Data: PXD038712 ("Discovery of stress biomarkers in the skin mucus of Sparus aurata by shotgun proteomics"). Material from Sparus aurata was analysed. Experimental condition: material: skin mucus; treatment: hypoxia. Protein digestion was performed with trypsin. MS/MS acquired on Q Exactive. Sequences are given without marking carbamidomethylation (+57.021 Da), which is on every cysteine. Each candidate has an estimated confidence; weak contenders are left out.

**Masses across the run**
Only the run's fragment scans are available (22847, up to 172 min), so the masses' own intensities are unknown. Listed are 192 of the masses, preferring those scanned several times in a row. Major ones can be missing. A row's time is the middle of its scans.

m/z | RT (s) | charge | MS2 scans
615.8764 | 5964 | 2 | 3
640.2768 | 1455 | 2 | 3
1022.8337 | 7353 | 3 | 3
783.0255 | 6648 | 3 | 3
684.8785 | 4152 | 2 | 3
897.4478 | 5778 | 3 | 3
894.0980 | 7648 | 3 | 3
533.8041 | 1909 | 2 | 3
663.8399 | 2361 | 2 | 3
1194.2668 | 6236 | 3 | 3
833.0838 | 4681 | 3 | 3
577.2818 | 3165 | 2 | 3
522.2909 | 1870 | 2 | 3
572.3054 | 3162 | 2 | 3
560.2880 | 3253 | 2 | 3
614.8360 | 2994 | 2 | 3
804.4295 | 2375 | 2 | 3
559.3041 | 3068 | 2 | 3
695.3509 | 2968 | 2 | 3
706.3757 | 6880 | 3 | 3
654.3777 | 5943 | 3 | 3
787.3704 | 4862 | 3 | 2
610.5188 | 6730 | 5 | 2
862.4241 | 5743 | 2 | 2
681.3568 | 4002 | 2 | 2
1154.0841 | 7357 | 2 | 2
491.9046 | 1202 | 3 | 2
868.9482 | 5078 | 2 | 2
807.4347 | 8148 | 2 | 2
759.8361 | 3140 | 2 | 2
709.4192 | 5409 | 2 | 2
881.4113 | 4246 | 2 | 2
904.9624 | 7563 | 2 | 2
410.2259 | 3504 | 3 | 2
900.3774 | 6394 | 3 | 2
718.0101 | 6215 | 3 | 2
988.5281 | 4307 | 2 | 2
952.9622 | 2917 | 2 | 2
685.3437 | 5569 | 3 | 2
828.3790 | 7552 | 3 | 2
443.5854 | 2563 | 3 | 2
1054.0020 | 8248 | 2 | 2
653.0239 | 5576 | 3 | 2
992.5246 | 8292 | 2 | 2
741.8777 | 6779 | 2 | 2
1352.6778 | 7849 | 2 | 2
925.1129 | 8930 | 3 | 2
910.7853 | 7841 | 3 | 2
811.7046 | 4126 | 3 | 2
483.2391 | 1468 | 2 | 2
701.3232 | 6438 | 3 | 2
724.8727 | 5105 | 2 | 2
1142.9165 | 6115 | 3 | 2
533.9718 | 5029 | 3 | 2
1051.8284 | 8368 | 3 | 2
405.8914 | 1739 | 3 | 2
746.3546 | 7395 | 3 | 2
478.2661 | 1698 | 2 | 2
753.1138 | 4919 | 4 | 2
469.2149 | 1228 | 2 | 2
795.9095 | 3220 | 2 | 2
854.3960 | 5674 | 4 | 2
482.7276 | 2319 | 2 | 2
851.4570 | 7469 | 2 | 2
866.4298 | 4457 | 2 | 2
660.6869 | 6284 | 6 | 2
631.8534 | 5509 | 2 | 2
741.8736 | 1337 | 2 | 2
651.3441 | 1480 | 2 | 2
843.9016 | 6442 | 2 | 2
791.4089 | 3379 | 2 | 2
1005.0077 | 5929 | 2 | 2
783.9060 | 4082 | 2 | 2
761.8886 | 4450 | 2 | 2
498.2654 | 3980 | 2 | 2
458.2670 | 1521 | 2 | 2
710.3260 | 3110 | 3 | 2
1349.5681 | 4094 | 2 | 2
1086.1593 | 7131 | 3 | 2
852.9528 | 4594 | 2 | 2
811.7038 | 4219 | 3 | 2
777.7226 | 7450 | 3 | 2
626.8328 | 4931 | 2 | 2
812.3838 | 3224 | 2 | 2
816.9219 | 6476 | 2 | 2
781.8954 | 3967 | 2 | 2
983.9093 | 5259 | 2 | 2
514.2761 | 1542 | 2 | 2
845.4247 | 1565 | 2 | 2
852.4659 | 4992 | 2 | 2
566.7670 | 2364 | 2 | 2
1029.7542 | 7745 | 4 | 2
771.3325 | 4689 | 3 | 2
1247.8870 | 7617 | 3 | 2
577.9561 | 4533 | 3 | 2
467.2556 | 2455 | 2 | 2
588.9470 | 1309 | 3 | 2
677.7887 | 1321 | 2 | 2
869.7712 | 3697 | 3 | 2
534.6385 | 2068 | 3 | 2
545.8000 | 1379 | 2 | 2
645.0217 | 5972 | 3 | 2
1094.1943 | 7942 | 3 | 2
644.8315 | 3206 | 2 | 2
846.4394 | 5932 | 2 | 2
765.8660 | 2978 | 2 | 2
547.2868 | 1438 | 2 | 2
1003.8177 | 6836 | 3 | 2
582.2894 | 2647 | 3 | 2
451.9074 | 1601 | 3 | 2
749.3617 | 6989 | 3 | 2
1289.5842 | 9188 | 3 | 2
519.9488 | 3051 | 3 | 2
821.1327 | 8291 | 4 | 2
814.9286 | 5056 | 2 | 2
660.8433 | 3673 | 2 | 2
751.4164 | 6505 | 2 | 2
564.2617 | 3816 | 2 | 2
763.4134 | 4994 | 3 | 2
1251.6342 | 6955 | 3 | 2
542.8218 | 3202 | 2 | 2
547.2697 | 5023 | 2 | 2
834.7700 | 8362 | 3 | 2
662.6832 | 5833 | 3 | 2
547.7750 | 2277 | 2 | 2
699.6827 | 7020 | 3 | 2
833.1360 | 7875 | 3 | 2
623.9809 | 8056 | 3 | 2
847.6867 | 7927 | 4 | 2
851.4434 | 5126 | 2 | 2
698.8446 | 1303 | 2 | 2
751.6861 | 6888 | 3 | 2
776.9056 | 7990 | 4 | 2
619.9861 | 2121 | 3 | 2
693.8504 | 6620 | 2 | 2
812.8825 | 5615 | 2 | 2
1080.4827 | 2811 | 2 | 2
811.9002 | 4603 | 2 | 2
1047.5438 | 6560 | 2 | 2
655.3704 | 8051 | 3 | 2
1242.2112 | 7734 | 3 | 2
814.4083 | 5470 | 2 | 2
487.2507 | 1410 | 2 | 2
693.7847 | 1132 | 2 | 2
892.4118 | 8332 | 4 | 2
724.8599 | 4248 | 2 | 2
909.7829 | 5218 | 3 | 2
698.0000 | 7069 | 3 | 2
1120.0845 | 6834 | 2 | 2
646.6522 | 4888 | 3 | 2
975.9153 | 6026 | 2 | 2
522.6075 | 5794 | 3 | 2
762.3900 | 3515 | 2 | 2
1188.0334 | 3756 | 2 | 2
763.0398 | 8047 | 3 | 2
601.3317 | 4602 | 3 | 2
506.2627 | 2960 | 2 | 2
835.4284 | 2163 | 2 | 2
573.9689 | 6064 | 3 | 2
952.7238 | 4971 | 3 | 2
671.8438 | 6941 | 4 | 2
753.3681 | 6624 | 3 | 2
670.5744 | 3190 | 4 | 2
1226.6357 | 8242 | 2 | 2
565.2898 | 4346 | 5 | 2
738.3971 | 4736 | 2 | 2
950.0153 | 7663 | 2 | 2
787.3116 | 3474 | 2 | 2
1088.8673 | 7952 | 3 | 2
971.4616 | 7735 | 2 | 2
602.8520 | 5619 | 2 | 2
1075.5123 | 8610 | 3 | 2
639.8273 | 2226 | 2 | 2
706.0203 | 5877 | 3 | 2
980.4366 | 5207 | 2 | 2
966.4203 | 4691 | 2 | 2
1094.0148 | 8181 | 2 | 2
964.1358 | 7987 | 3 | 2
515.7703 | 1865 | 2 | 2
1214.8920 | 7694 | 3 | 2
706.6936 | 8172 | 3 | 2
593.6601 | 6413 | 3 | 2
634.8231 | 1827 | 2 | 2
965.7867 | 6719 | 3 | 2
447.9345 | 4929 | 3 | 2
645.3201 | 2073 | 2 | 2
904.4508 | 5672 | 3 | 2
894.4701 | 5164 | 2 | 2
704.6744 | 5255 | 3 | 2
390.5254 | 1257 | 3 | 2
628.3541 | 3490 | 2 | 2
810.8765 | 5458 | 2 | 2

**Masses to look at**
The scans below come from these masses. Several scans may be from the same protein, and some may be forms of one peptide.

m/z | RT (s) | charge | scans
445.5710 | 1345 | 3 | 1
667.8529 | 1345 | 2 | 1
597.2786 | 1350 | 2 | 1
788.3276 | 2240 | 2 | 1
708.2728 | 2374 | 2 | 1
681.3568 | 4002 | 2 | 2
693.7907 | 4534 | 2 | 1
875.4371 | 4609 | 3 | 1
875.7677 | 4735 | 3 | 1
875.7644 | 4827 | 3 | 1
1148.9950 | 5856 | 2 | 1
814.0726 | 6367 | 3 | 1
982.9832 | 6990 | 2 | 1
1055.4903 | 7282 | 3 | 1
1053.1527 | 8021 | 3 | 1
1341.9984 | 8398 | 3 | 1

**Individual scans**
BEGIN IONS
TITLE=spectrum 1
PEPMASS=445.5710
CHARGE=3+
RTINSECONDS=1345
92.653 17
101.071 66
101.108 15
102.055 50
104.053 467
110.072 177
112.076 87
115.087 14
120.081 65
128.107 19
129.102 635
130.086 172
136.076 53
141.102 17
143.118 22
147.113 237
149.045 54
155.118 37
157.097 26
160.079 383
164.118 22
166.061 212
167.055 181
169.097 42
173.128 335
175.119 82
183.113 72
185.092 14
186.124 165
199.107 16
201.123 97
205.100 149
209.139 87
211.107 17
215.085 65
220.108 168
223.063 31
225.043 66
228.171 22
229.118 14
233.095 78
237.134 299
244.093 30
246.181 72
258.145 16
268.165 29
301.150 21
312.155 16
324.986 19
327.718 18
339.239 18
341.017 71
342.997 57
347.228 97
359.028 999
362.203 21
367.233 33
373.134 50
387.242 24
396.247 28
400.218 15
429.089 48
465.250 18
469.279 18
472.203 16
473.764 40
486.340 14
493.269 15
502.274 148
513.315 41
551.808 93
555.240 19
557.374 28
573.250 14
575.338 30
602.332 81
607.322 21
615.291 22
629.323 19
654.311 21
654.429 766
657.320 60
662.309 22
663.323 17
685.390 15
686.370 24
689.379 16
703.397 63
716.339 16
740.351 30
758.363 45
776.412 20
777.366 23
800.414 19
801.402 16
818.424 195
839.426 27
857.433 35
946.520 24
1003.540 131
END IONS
Identified fragments:
- y1-H2O, 129.10
- imm(M), 104.05
- y1, 147.11
- y7, 818.42
- y1-NH3, 130.09
- a2, 205.10
- y9(2+), 502.27
- y9, 1003.54
- y3, 347.23
- y10(2+), 551.81
- y11(2+), 602.33
- b2, 233.10
- y2, 246.18
- imm(Q), 101.07
- b2-H2O, 215.09
- y6, 703.40
- DQE internal, 373.13
- imm(E), 102.06
- y8(2+), 473.76
- y5, 575.34
- y6-NH3, 686.37
- y8, 946.52
- y2-H2O, 228.17
- GKD internal, 301.15
- y7-H2O, 800.41
- y8-NH3(2+), 465.25
- DQEV internal, 472.20
- TVG internal, 258.15
- y7-NH3, 801.40
- VGKD internal, 400.22
- y6-H2O, 685.39
- y9-H2O(2+), 493.27
- imm(K), 101.11
Candidate peptides:
1. MTVGKDQEVTVK: 0.99
Protein: Filamin A (flna, A0A671TL89)

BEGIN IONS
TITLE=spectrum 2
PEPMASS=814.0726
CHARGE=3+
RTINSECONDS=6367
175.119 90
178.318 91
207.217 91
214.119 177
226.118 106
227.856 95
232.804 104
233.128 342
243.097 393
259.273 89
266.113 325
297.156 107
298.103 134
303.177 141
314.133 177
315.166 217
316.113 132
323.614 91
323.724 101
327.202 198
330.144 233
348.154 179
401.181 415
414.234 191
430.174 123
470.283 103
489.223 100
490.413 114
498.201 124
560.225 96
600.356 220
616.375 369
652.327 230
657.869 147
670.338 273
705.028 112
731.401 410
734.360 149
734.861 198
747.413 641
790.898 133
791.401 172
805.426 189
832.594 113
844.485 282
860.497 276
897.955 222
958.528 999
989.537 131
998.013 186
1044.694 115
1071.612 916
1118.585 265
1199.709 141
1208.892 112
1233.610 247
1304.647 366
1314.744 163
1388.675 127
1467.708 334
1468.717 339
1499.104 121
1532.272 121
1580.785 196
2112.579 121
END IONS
Identified fragments:
- y6, 747.41
- y11, 1304.65
- y12 isotope, 1468.72
- y12, 1467.71
- b3-H2O, 266.11
- y7, 860.50
- y9, 1118.59
- y10, 1233.61
- PYS-H2O internal, 330.14
- SIN internal, 315.17
- y12(2+) isotope, 734.86
- INV internal, 327.20
- y13, 1580.79
- SINV internal, 414.23
- PYS internal, 348.15
- y13(2+) isotope, 791.40
- y12(2+), 734.36
- ADE-H2O internal, 298.10
- y13(2+), 790.90
- ADE internal, 316.11
- y8, 989.54
- SIN-H2O internal, 297.16
Candidate peptides:
1. EGPYSINVLYADEEIPRSPYK: 0.90
Protein: Filamin A (flna, A0A671TL89)

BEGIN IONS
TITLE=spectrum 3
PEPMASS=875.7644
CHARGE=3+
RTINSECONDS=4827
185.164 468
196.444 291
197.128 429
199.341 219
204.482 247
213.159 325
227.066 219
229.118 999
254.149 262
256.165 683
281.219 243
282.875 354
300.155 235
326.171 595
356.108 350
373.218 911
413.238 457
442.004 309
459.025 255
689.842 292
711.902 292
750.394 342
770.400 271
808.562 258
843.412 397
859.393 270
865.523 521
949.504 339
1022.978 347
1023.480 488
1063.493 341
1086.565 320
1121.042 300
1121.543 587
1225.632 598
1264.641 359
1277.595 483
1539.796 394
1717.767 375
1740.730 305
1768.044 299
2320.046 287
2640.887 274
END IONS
Identified fragments:
- y3, 373.22
- b3, 256.17
- VEP internal, 326.17
- b11-NH3, 1121.54
- y18(2+) isotope, 1023.48
- y15, 1717.77
- y18(2+), 1022.98
- y8, 949.50
- y9, 1086.57
- y20(2+), 1121.04
- y15(2+), 859.39
Candidate peptides:
1. GVVEPVEVVDN[Deamidated]GDQTHTVNYVPTR: 0.80
Protein: Filamin A (flna, A0A671TL89), if the peptide is right

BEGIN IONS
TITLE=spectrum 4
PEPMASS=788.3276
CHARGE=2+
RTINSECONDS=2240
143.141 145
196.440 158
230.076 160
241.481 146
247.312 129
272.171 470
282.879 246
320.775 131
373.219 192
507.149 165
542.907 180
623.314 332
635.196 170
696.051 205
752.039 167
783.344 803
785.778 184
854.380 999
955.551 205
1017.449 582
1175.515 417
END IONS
Identified fragments:
- y7, 854.38
- y6, 783.34
- y8, 1017.45
- y2, 272.17
- y10, 1175.52
- y5, 623.31
- y3, 373.22
- b2, 230.08
Candidate peptides:
1. DNGNGTYACSYTPR: 0.99
Protein: Filamin A (flna, A0A671TL89)

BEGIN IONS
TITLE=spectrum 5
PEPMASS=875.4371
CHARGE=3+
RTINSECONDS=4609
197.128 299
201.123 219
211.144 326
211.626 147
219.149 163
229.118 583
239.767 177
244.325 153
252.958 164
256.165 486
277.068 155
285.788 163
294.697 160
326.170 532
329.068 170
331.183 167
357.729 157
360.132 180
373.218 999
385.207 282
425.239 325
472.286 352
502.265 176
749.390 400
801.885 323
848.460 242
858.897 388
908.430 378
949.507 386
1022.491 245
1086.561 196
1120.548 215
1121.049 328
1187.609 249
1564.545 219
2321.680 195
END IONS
Identified fragments:
- y3, 373.22
- VE internal, 229.12
- VEP internal, 326.17
- b3, 256.17
- y6, 749.39
- y15(2+), 858.90
- y8, 949.51
- y16(2+), 908.43
- y4, 472.29
- y20(2+) isotope, 1121.05
- VVEP internal, 425.24
- PV internal, 197.13
- b4, 385.21
- y10, 1187.61
- y18(2+), 1022.49
- y7, 848.46
- TV internal, 201.12
- y20(2+), 1120.55
- y9, 1086.56
Candidate peptides:
1. GVVEPVEVVDNGDQTHTVNYVPTR: 0.99
Protein: Filamin A (flna, A0A671TL89)

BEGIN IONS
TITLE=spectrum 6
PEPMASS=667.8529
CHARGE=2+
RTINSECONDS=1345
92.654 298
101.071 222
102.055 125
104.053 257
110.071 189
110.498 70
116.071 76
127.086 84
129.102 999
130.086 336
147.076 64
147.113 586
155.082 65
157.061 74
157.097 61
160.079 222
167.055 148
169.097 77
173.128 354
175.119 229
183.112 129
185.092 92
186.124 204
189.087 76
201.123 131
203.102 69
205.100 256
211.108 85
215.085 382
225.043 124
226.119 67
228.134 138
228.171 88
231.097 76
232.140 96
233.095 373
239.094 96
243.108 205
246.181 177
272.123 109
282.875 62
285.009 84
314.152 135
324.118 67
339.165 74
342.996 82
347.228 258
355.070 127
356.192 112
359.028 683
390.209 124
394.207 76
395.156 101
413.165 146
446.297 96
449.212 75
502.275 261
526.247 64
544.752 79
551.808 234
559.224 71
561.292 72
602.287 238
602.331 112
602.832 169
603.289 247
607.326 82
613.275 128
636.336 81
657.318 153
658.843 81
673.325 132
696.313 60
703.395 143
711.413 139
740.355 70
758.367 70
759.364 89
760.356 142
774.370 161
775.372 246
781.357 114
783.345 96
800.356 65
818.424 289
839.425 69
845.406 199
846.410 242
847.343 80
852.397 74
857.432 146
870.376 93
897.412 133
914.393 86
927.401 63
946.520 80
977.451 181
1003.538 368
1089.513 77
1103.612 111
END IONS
The same neutral mass as scan 1, at another charge and at about the same time. The peaks in common include that scan's y3, y6, y7, y8, y9, y9(2+), y10(2+) and y11(2+).
Identified fragments:
- y1-H2O, 129.10
- y1, 147.11
- b2-H2O, 215.09
- b2, 233.10
- y9, 1003.54
- y1-NH3, 130.09
- y7, 818.42
- y9(2+), 502.28
- y3, 347.23
- imm(M), 104.05
- a2, 205.10
- y10(2+), 551.81
- imm(Q), 101.07
- y2, 246.18
- y6, 703.40
- b7, 760.36
- b3-H2O, 314.15
- imm(E), 102.06
- y11(2+), 602.33
- y4, 446.30
- y2-H2O, 228.17
- parent-H2O(2+), 658.84
- y8, 946.52
- b10, 1089.51
Candidate peptides:
1. MTVGKDQEVTVK: 0.99
Protein: Filamin A (flna, A0A671TL89)

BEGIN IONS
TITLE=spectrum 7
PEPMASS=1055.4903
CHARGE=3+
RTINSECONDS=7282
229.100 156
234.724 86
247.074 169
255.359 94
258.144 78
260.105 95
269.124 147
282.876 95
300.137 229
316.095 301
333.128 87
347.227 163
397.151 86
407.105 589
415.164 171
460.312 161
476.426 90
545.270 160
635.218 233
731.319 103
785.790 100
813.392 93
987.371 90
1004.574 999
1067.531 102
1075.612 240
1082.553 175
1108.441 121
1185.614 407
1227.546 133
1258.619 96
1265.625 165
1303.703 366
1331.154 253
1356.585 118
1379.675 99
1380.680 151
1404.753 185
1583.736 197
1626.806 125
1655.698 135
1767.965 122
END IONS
Identified fragments:
- y9, 1004.57
- b3, 407.11
- y21(2+), 1185.61
- y12, 1303.70
- y10, 1075.61
- b5, 635.22
- PMA internal, 300.14
- y13, 1404.75
- b2, 247.07
- y22(2+), 1265.63
- y3, 347.23
- y4, 460.31
- PGNYL internal, 545.27
- PM internal, 229.10
- PGN internal, 269.12
- y24(2+), 1379.68
- CV internal, 260.11
Candidate peptides:
1. MDCVECPEGYRVTYTPMAPGNYLISIK: 0.90
Protein: Filamin A (flna, A0A671TL89)

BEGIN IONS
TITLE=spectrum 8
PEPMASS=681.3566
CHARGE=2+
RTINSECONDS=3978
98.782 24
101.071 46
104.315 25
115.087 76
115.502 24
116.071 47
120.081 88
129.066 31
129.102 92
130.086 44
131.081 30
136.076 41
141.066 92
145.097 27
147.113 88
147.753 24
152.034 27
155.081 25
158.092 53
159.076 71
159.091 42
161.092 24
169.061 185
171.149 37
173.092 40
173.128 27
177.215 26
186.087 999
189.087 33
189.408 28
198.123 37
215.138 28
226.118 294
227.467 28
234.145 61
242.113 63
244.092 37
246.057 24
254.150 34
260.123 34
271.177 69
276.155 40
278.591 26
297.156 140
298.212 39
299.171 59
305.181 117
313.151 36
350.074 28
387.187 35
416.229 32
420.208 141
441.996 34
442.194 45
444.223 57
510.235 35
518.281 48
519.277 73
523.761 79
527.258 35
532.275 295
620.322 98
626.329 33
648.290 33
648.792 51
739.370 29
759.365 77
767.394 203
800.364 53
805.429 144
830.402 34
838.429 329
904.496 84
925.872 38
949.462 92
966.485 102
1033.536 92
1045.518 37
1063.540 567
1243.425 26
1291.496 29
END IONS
Identified fragments:
- b2, 186.09
- y10, 1063.54
- y8, 838.43
- y10(2+), 532.28
- PQ internal, 226.12
- y7, 767.39
- b2-NH3, 169.06
- y4, 420.21
- PQA internal, 297.16
- y3, 305.18
- y9, 966.49
- y6, 620.32
- y1-H2O, 129.10
- y9-NH3, 949.46
- y1, 147.11
- imm(F), 120.08
- y10-NH3(2+), 523.76
- y5, 519.28
- a3, 271.18
- y2, 234.15
- b3, 299.17
- PQAF internal, 444.22
- a2, 158.09
- imm(Q), 101.07
- y1-NH3, 130.09
- PQ-CO internal, 198.12
- TVDA internal, 387.19
Candidate peptides:
1. ANIPQAFTVDASK: 0.99
Protein: Filamin A (flna, A0A671TL89)
Another precursor seems to contribute: TGTAEVSSILEEK, 2+, precursor 682.35. Ions: b2 159.08, b3 260.12, y2 276.16, y4 518.28, y7 805.43, y8 904.50, y9 1033.54

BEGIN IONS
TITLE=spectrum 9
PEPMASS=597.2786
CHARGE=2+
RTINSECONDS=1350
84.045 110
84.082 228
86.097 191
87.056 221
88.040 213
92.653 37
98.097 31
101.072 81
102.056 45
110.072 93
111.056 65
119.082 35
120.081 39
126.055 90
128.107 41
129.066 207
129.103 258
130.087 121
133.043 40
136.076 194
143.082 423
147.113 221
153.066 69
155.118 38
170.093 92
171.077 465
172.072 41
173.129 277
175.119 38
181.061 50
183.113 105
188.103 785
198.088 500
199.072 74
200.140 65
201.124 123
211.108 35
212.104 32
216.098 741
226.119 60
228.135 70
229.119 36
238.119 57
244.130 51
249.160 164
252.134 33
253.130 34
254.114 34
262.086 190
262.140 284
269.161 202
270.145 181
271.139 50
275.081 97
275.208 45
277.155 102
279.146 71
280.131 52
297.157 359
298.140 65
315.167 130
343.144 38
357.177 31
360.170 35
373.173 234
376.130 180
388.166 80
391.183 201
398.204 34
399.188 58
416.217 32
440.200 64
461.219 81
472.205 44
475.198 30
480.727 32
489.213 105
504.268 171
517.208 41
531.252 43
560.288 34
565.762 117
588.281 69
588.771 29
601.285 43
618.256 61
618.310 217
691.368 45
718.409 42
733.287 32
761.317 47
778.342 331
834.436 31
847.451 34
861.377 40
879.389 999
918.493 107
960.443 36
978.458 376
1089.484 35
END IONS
Identified fragments:
- y7, 879.39
- a2, 188.10
- b2, 216.10
- b2-H2O, 198.09
- y8, 978.46
- b3-H2O, 297.16
- y6, 778.34
- y2, 262.14
- TV-CO internal, 173.13
- y1-H2O, 129.10
- y3-H2O, 373.17
- imm(K-NH3), 84.08
- y1, 147.11
- a1, 87.06
- y5, 618.31
- imm(D), 88.04
- y3, 391.18
- imm(L/I), 86.10
- TC internal, 262.09
- TCN internal, 376.13
- y4, 504.27
- b3, 315.17
- TV internal, 201.12
- y1-NH3, 130.09
- imm(E-H2O), 84.05
- TV-H2O internal, 183.11
- TCNI internal, 489.21
- CN internal, 275.08
- CNI internal, 388.17
- b2-NH3, 199.07
- NI internal, 228.14
- NI-CO internal, 200.14
- b3-NH3, 298.14
- y7(2+), 440.20
- b4-NH3, 399.19
- y2-H2O, 244.13
- y6-NH3, 761.32
- imm(E), 102.06
- NIED internal, 472.21
- y9-H2O(2+), 531.25
- y5-NH3, 601.29
- CNIE internal, 517.21
- imm(C(cam)), 133.04
- y7-H2O, 861.38
- y8-H2O, 960.44
- b4-H2O, 398.20
- y8-H2O(2+), 480.73
- b4, 416.22
- NIE internal, 357.18
- VTCN internal, 475.20
- parent-NH3(2+), 588.77
Candidate peptides:
1. NTVTCNIEDK: 0.99
Protein: Filamin A (flna, A0A671TL89)

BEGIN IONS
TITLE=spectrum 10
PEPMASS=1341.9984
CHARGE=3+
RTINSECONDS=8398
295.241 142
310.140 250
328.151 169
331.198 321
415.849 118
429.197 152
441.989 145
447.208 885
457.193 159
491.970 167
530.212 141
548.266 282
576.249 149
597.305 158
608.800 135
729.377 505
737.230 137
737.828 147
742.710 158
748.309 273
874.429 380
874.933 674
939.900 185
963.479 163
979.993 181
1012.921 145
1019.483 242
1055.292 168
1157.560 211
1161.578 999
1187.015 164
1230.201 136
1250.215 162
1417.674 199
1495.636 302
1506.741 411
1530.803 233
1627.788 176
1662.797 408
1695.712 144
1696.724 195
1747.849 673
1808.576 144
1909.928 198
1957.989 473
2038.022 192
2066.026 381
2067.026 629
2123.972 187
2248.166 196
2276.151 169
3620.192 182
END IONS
Identified fragments:
- y11, 1161.58
- y17(2+) isotope, 874.93
- y17, 1747.85
- b18 isotope, 2067.03
- y7, 729.38
- y19, 1957.99
- y14, 1506.74
- b18, 2066.03
- y17(2+), 874.43
- y3, 331.20
- b13, 1530.80
- b16, 1909.93
- a20, 2248.17
- a18, 2038.02
- b20, 2276.15
- y9, 963.48
- y4-NH3, 429.20
Candidate peptides:
1. FIPRETGPYQVELTYDGVPIPGSPFTPTAYPVSDPSK with an M+1 precursor: 0.90
Protein: Filamin A (flna, A0A671TL89)

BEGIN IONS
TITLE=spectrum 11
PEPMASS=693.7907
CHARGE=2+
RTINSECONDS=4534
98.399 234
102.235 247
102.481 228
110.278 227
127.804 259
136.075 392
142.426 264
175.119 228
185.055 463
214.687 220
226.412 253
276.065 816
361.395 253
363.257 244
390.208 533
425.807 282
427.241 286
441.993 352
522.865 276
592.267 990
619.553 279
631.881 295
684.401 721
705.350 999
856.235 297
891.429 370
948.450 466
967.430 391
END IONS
Identified fragments:
- y7, 705.35
- y6, 592.27
- b2, 276.07
- y4, 390.21
- y9, 948.45
- imm(Y), 136.08
- y8, 891.43
- y1, 175.12
Candidate peptides:
1. CDYGWLSDGSAR: 0.99
Protein: Versican core protein (A0A671YAQ8)

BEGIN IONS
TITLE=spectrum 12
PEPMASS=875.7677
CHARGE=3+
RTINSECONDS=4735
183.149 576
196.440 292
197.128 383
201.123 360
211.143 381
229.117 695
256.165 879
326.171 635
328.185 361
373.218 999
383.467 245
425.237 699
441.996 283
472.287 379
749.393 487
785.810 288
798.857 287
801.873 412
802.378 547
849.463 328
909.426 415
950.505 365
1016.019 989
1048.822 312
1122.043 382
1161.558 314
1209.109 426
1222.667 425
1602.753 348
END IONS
Identified fragments:
- y3, 373.22
- b3, 256.17
- VVEP internal, 425.24
- VEP internal, 326.17
- y14(2+) isotope, 802.38
- y6, 749.39
- y14(2+), 801.87
- y4, 472.29
- VVE internal, 328.19
- y14, 1602.75
Candidate peptides:
1. GVVEPVEVVDN[Deamidated]GDQTHTVNYVPTR: 0.50
Protein: Filamin A (flna, A0A671TL89), if the peptide is right

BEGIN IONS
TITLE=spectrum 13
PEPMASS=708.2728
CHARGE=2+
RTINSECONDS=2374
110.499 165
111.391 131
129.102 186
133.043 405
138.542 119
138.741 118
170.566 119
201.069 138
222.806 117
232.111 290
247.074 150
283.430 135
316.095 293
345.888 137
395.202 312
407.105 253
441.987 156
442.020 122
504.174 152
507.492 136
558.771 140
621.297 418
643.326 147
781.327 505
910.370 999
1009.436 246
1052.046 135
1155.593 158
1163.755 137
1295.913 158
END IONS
Identified fragments:
- y7, 910.37
- y6, 781.33
- y5, 621.30
- imm(C(cam)), 133.04
- y3, 395.20
- b3, 407.11
- y8, 1009.44
- DCVE internal, 504.17
- b2, 247.07
Candidate peptides:
1. MDCVECPEGYR: 0.99
Protein: Filamin A (flna, A0A671TL89)

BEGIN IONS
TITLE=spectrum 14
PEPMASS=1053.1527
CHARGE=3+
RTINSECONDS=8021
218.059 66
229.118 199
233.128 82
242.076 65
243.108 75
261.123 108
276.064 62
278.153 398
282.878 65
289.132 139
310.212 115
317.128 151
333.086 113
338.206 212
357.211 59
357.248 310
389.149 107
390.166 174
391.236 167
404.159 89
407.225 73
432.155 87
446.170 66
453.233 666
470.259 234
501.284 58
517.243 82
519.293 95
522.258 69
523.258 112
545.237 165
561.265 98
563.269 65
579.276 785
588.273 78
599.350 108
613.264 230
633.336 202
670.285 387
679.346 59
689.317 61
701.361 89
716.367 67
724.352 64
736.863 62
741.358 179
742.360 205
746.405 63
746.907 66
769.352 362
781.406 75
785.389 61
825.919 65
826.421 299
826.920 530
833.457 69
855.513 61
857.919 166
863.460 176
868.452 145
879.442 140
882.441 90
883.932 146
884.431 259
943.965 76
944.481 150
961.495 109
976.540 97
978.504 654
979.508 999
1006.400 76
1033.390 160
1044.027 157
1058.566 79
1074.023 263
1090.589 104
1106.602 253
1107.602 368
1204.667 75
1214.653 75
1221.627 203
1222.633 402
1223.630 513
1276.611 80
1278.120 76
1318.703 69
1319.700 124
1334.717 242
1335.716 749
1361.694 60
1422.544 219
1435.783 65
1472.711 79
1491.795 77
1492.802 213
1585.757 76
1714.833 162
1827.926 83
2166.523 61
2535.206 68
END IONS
Identified fragments:
- y3, 357.25
- y19(2+), 1074.02
- b12, 1422.54
- y8, 863.46
- y16(2+), 868.45
- y6, 599.35
- y10, 1090.59
- y9, 976.54
- y22(2+), 1276.61
- y17(2+), 943.97
- y22-NH3, 2535.21
- b3-H2O, 242.08
Candidate peptides:
1. DGSCSVEYIPYEPGTYNLNITYGGQPIK + a sodium ion in place of a proton (+21.982 Da) (site open): 0.40
Protein: Filamin A (flna, A0A671TL89), if the peptide is right

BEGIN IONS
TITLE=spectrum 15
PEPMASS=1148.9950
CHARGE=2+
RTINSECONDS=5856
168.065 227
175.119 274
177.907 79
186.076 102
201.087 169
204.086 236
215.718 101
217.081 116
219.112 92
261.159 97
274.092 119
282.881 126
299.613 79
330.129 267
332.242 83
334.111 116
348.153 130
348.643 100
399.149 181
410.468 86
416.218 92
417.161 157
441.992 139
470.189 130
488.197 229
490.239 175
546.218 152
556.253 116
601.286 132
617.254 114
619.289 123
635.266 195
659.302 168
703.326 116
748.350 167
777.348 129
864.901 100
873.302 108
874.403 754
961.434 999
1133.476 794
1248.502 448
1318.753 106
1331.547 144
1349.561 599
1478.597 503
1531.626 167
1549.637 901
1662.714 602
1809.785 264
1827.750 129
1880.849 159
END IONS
Identified fragments:
- y8, 961.43
- y14, 1549.64
- y10, 1133.48
- y7, 874.40
- y15, 1662.71
- y12, 1349.56
- y13, 1478.60
- y11, 1248.50
- y1, 175.12
- EEA internal, 330.13
- y16, 1809.79
- b5, 488.20
- b6, 635.27
- b4-H2O, 399.15
- y3, 490.24
- EA internal, 201.09
- b7, 748.35
- y14-H2O, 1531.63
- b4, 417.16
- TEWE internal, 546.22
- y12-H2O, 1331.55
- b5-H2O, 470.19
- EAF internal, 348.15
- y6, 777.35
- SE internal, 217.08
- b6-H2O, 617.25
- FL internal, 261.16
- AF internal, 219.11
Candidate peptides:
1. ASEEAFLAETDGDSPGTEWER: 0.98
Protein: Clathrin light chain (CLTB, A0A671URV8)

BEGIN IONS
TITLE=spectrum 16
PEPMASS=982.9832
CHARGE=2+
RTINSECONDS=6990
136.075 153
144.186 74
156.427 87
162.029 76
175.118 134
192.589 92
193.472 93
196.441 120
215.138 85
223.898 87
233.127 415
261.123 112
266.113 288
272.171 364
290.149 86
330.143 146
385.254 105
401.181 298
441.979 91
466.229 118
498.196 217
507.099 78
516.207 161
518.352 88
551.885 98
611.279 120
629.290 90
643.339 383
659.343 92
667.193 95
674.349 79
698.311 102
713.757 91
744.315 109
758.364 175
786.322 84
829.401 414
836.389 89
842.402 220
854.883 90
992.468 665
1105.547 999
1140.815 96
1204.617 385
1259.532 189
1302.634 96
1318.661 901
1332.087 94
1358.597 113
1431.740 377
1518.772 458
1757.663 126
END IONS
Relative to scan 2, this peptide measures about 475.24 Da lighter. Moved by the same mass: that scan's y6 to 272.17 (y2 here), y7 to 385.25 (y3 here), y9 to 643.34 (y5 here), y10 to 758.36 (y6 here), y11 to 829.40 (y7 here).
Identified fragments:
- y9, 1105.55
- y11, 1318.66
- y8, 992.47
- y13, 1518.77
- PY-CO internal, 233.13
- y7, 829.40
- y10, 1204.62
- y5, 643.34
- y12, 1431.74
- y2, 272.17
- b3-H2O, 266.11
- b8-H2O, 842.40
- y6, 758.36
- b5-H2O, 516.21
- imm(Y), 136.08
- y1, 175.12
- PY internal, 261.12
- b7-NH3, 744.32
- y3, 385.25
- b6-H2O, 629.29
- PYSINV internal, 674.35
Candidate peptides:
1. EGPYSINVLYADEEIPR: 0.99
Protein: Filamin A (flna, A0A671TL89)

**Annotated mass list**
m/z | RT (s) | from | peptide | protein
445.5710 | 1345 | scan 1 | MTVGKDQEVTVK | flna
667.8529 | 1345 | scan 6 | MTVGKDQEVTVK | flna
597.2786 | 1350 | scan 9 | NTVTCNIEDK | flna
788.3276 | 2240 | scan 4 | DNGNGTYACSYTPR | flna
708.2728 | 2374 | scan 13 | MDCVECPEGYR | flna
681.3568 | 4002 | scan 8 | ANIPQAFTVDASK | flna
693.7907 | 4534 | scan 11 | CDYGWLSDGSAR | Versican core protein (A0A671YAQ8)
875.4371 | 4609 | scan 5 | GVVEPVEVVDNGDQTHTVNYVPTR | flna
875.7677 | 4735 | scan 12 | GVVEPVEVVDN[Deamidated]GDQTHTVNYVPTR (only a guess) | flna, if the peptide is right
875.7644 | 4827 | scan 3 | GVVEPVEVVDN[Deamidated]GDQTHTVNYVPTR (uncertain) | flna, if the peptide is right
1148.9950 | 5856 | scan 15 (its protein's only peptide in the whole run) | ASEEAFLAETDGDSPGTEWER | CLTB (rests on one peptide)
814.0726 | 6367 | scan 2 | EGPYSINVLYADEEIPRSPYK | flna
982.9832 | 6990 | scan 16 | EGPYSINVLYADEEIPR | flna
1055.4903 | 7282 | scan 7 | MDCVECPEGYRVTYTPMAPGNYLISIK | flna
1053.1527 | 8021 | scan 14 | DGSCSVEYIPYEPGTYNLNITYGGQPIK plus a sodium ion in place of a proton (+21.982 Da), site not determined (only a guess) | flna, if the peptide is right
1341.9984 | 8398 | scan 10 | FIPRETGPYQVELTYDGVPIPGSPFTPTAYPVSDPSK with an M+1 precursor | flna

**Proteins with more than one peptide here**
- Scans 1, 2, 4, 5, 6, 7, 8, 9, 10, 13 and 16: 10 peptides of Filamin A (flna, A0A671TL89). These scans cover residues 428-437, 727-740, 985-996, 1035-1071, 1397-1409, 1424-1468 and 2391-2417 of its 2561 residues. Scans 3, 12 and 14 may belong here too.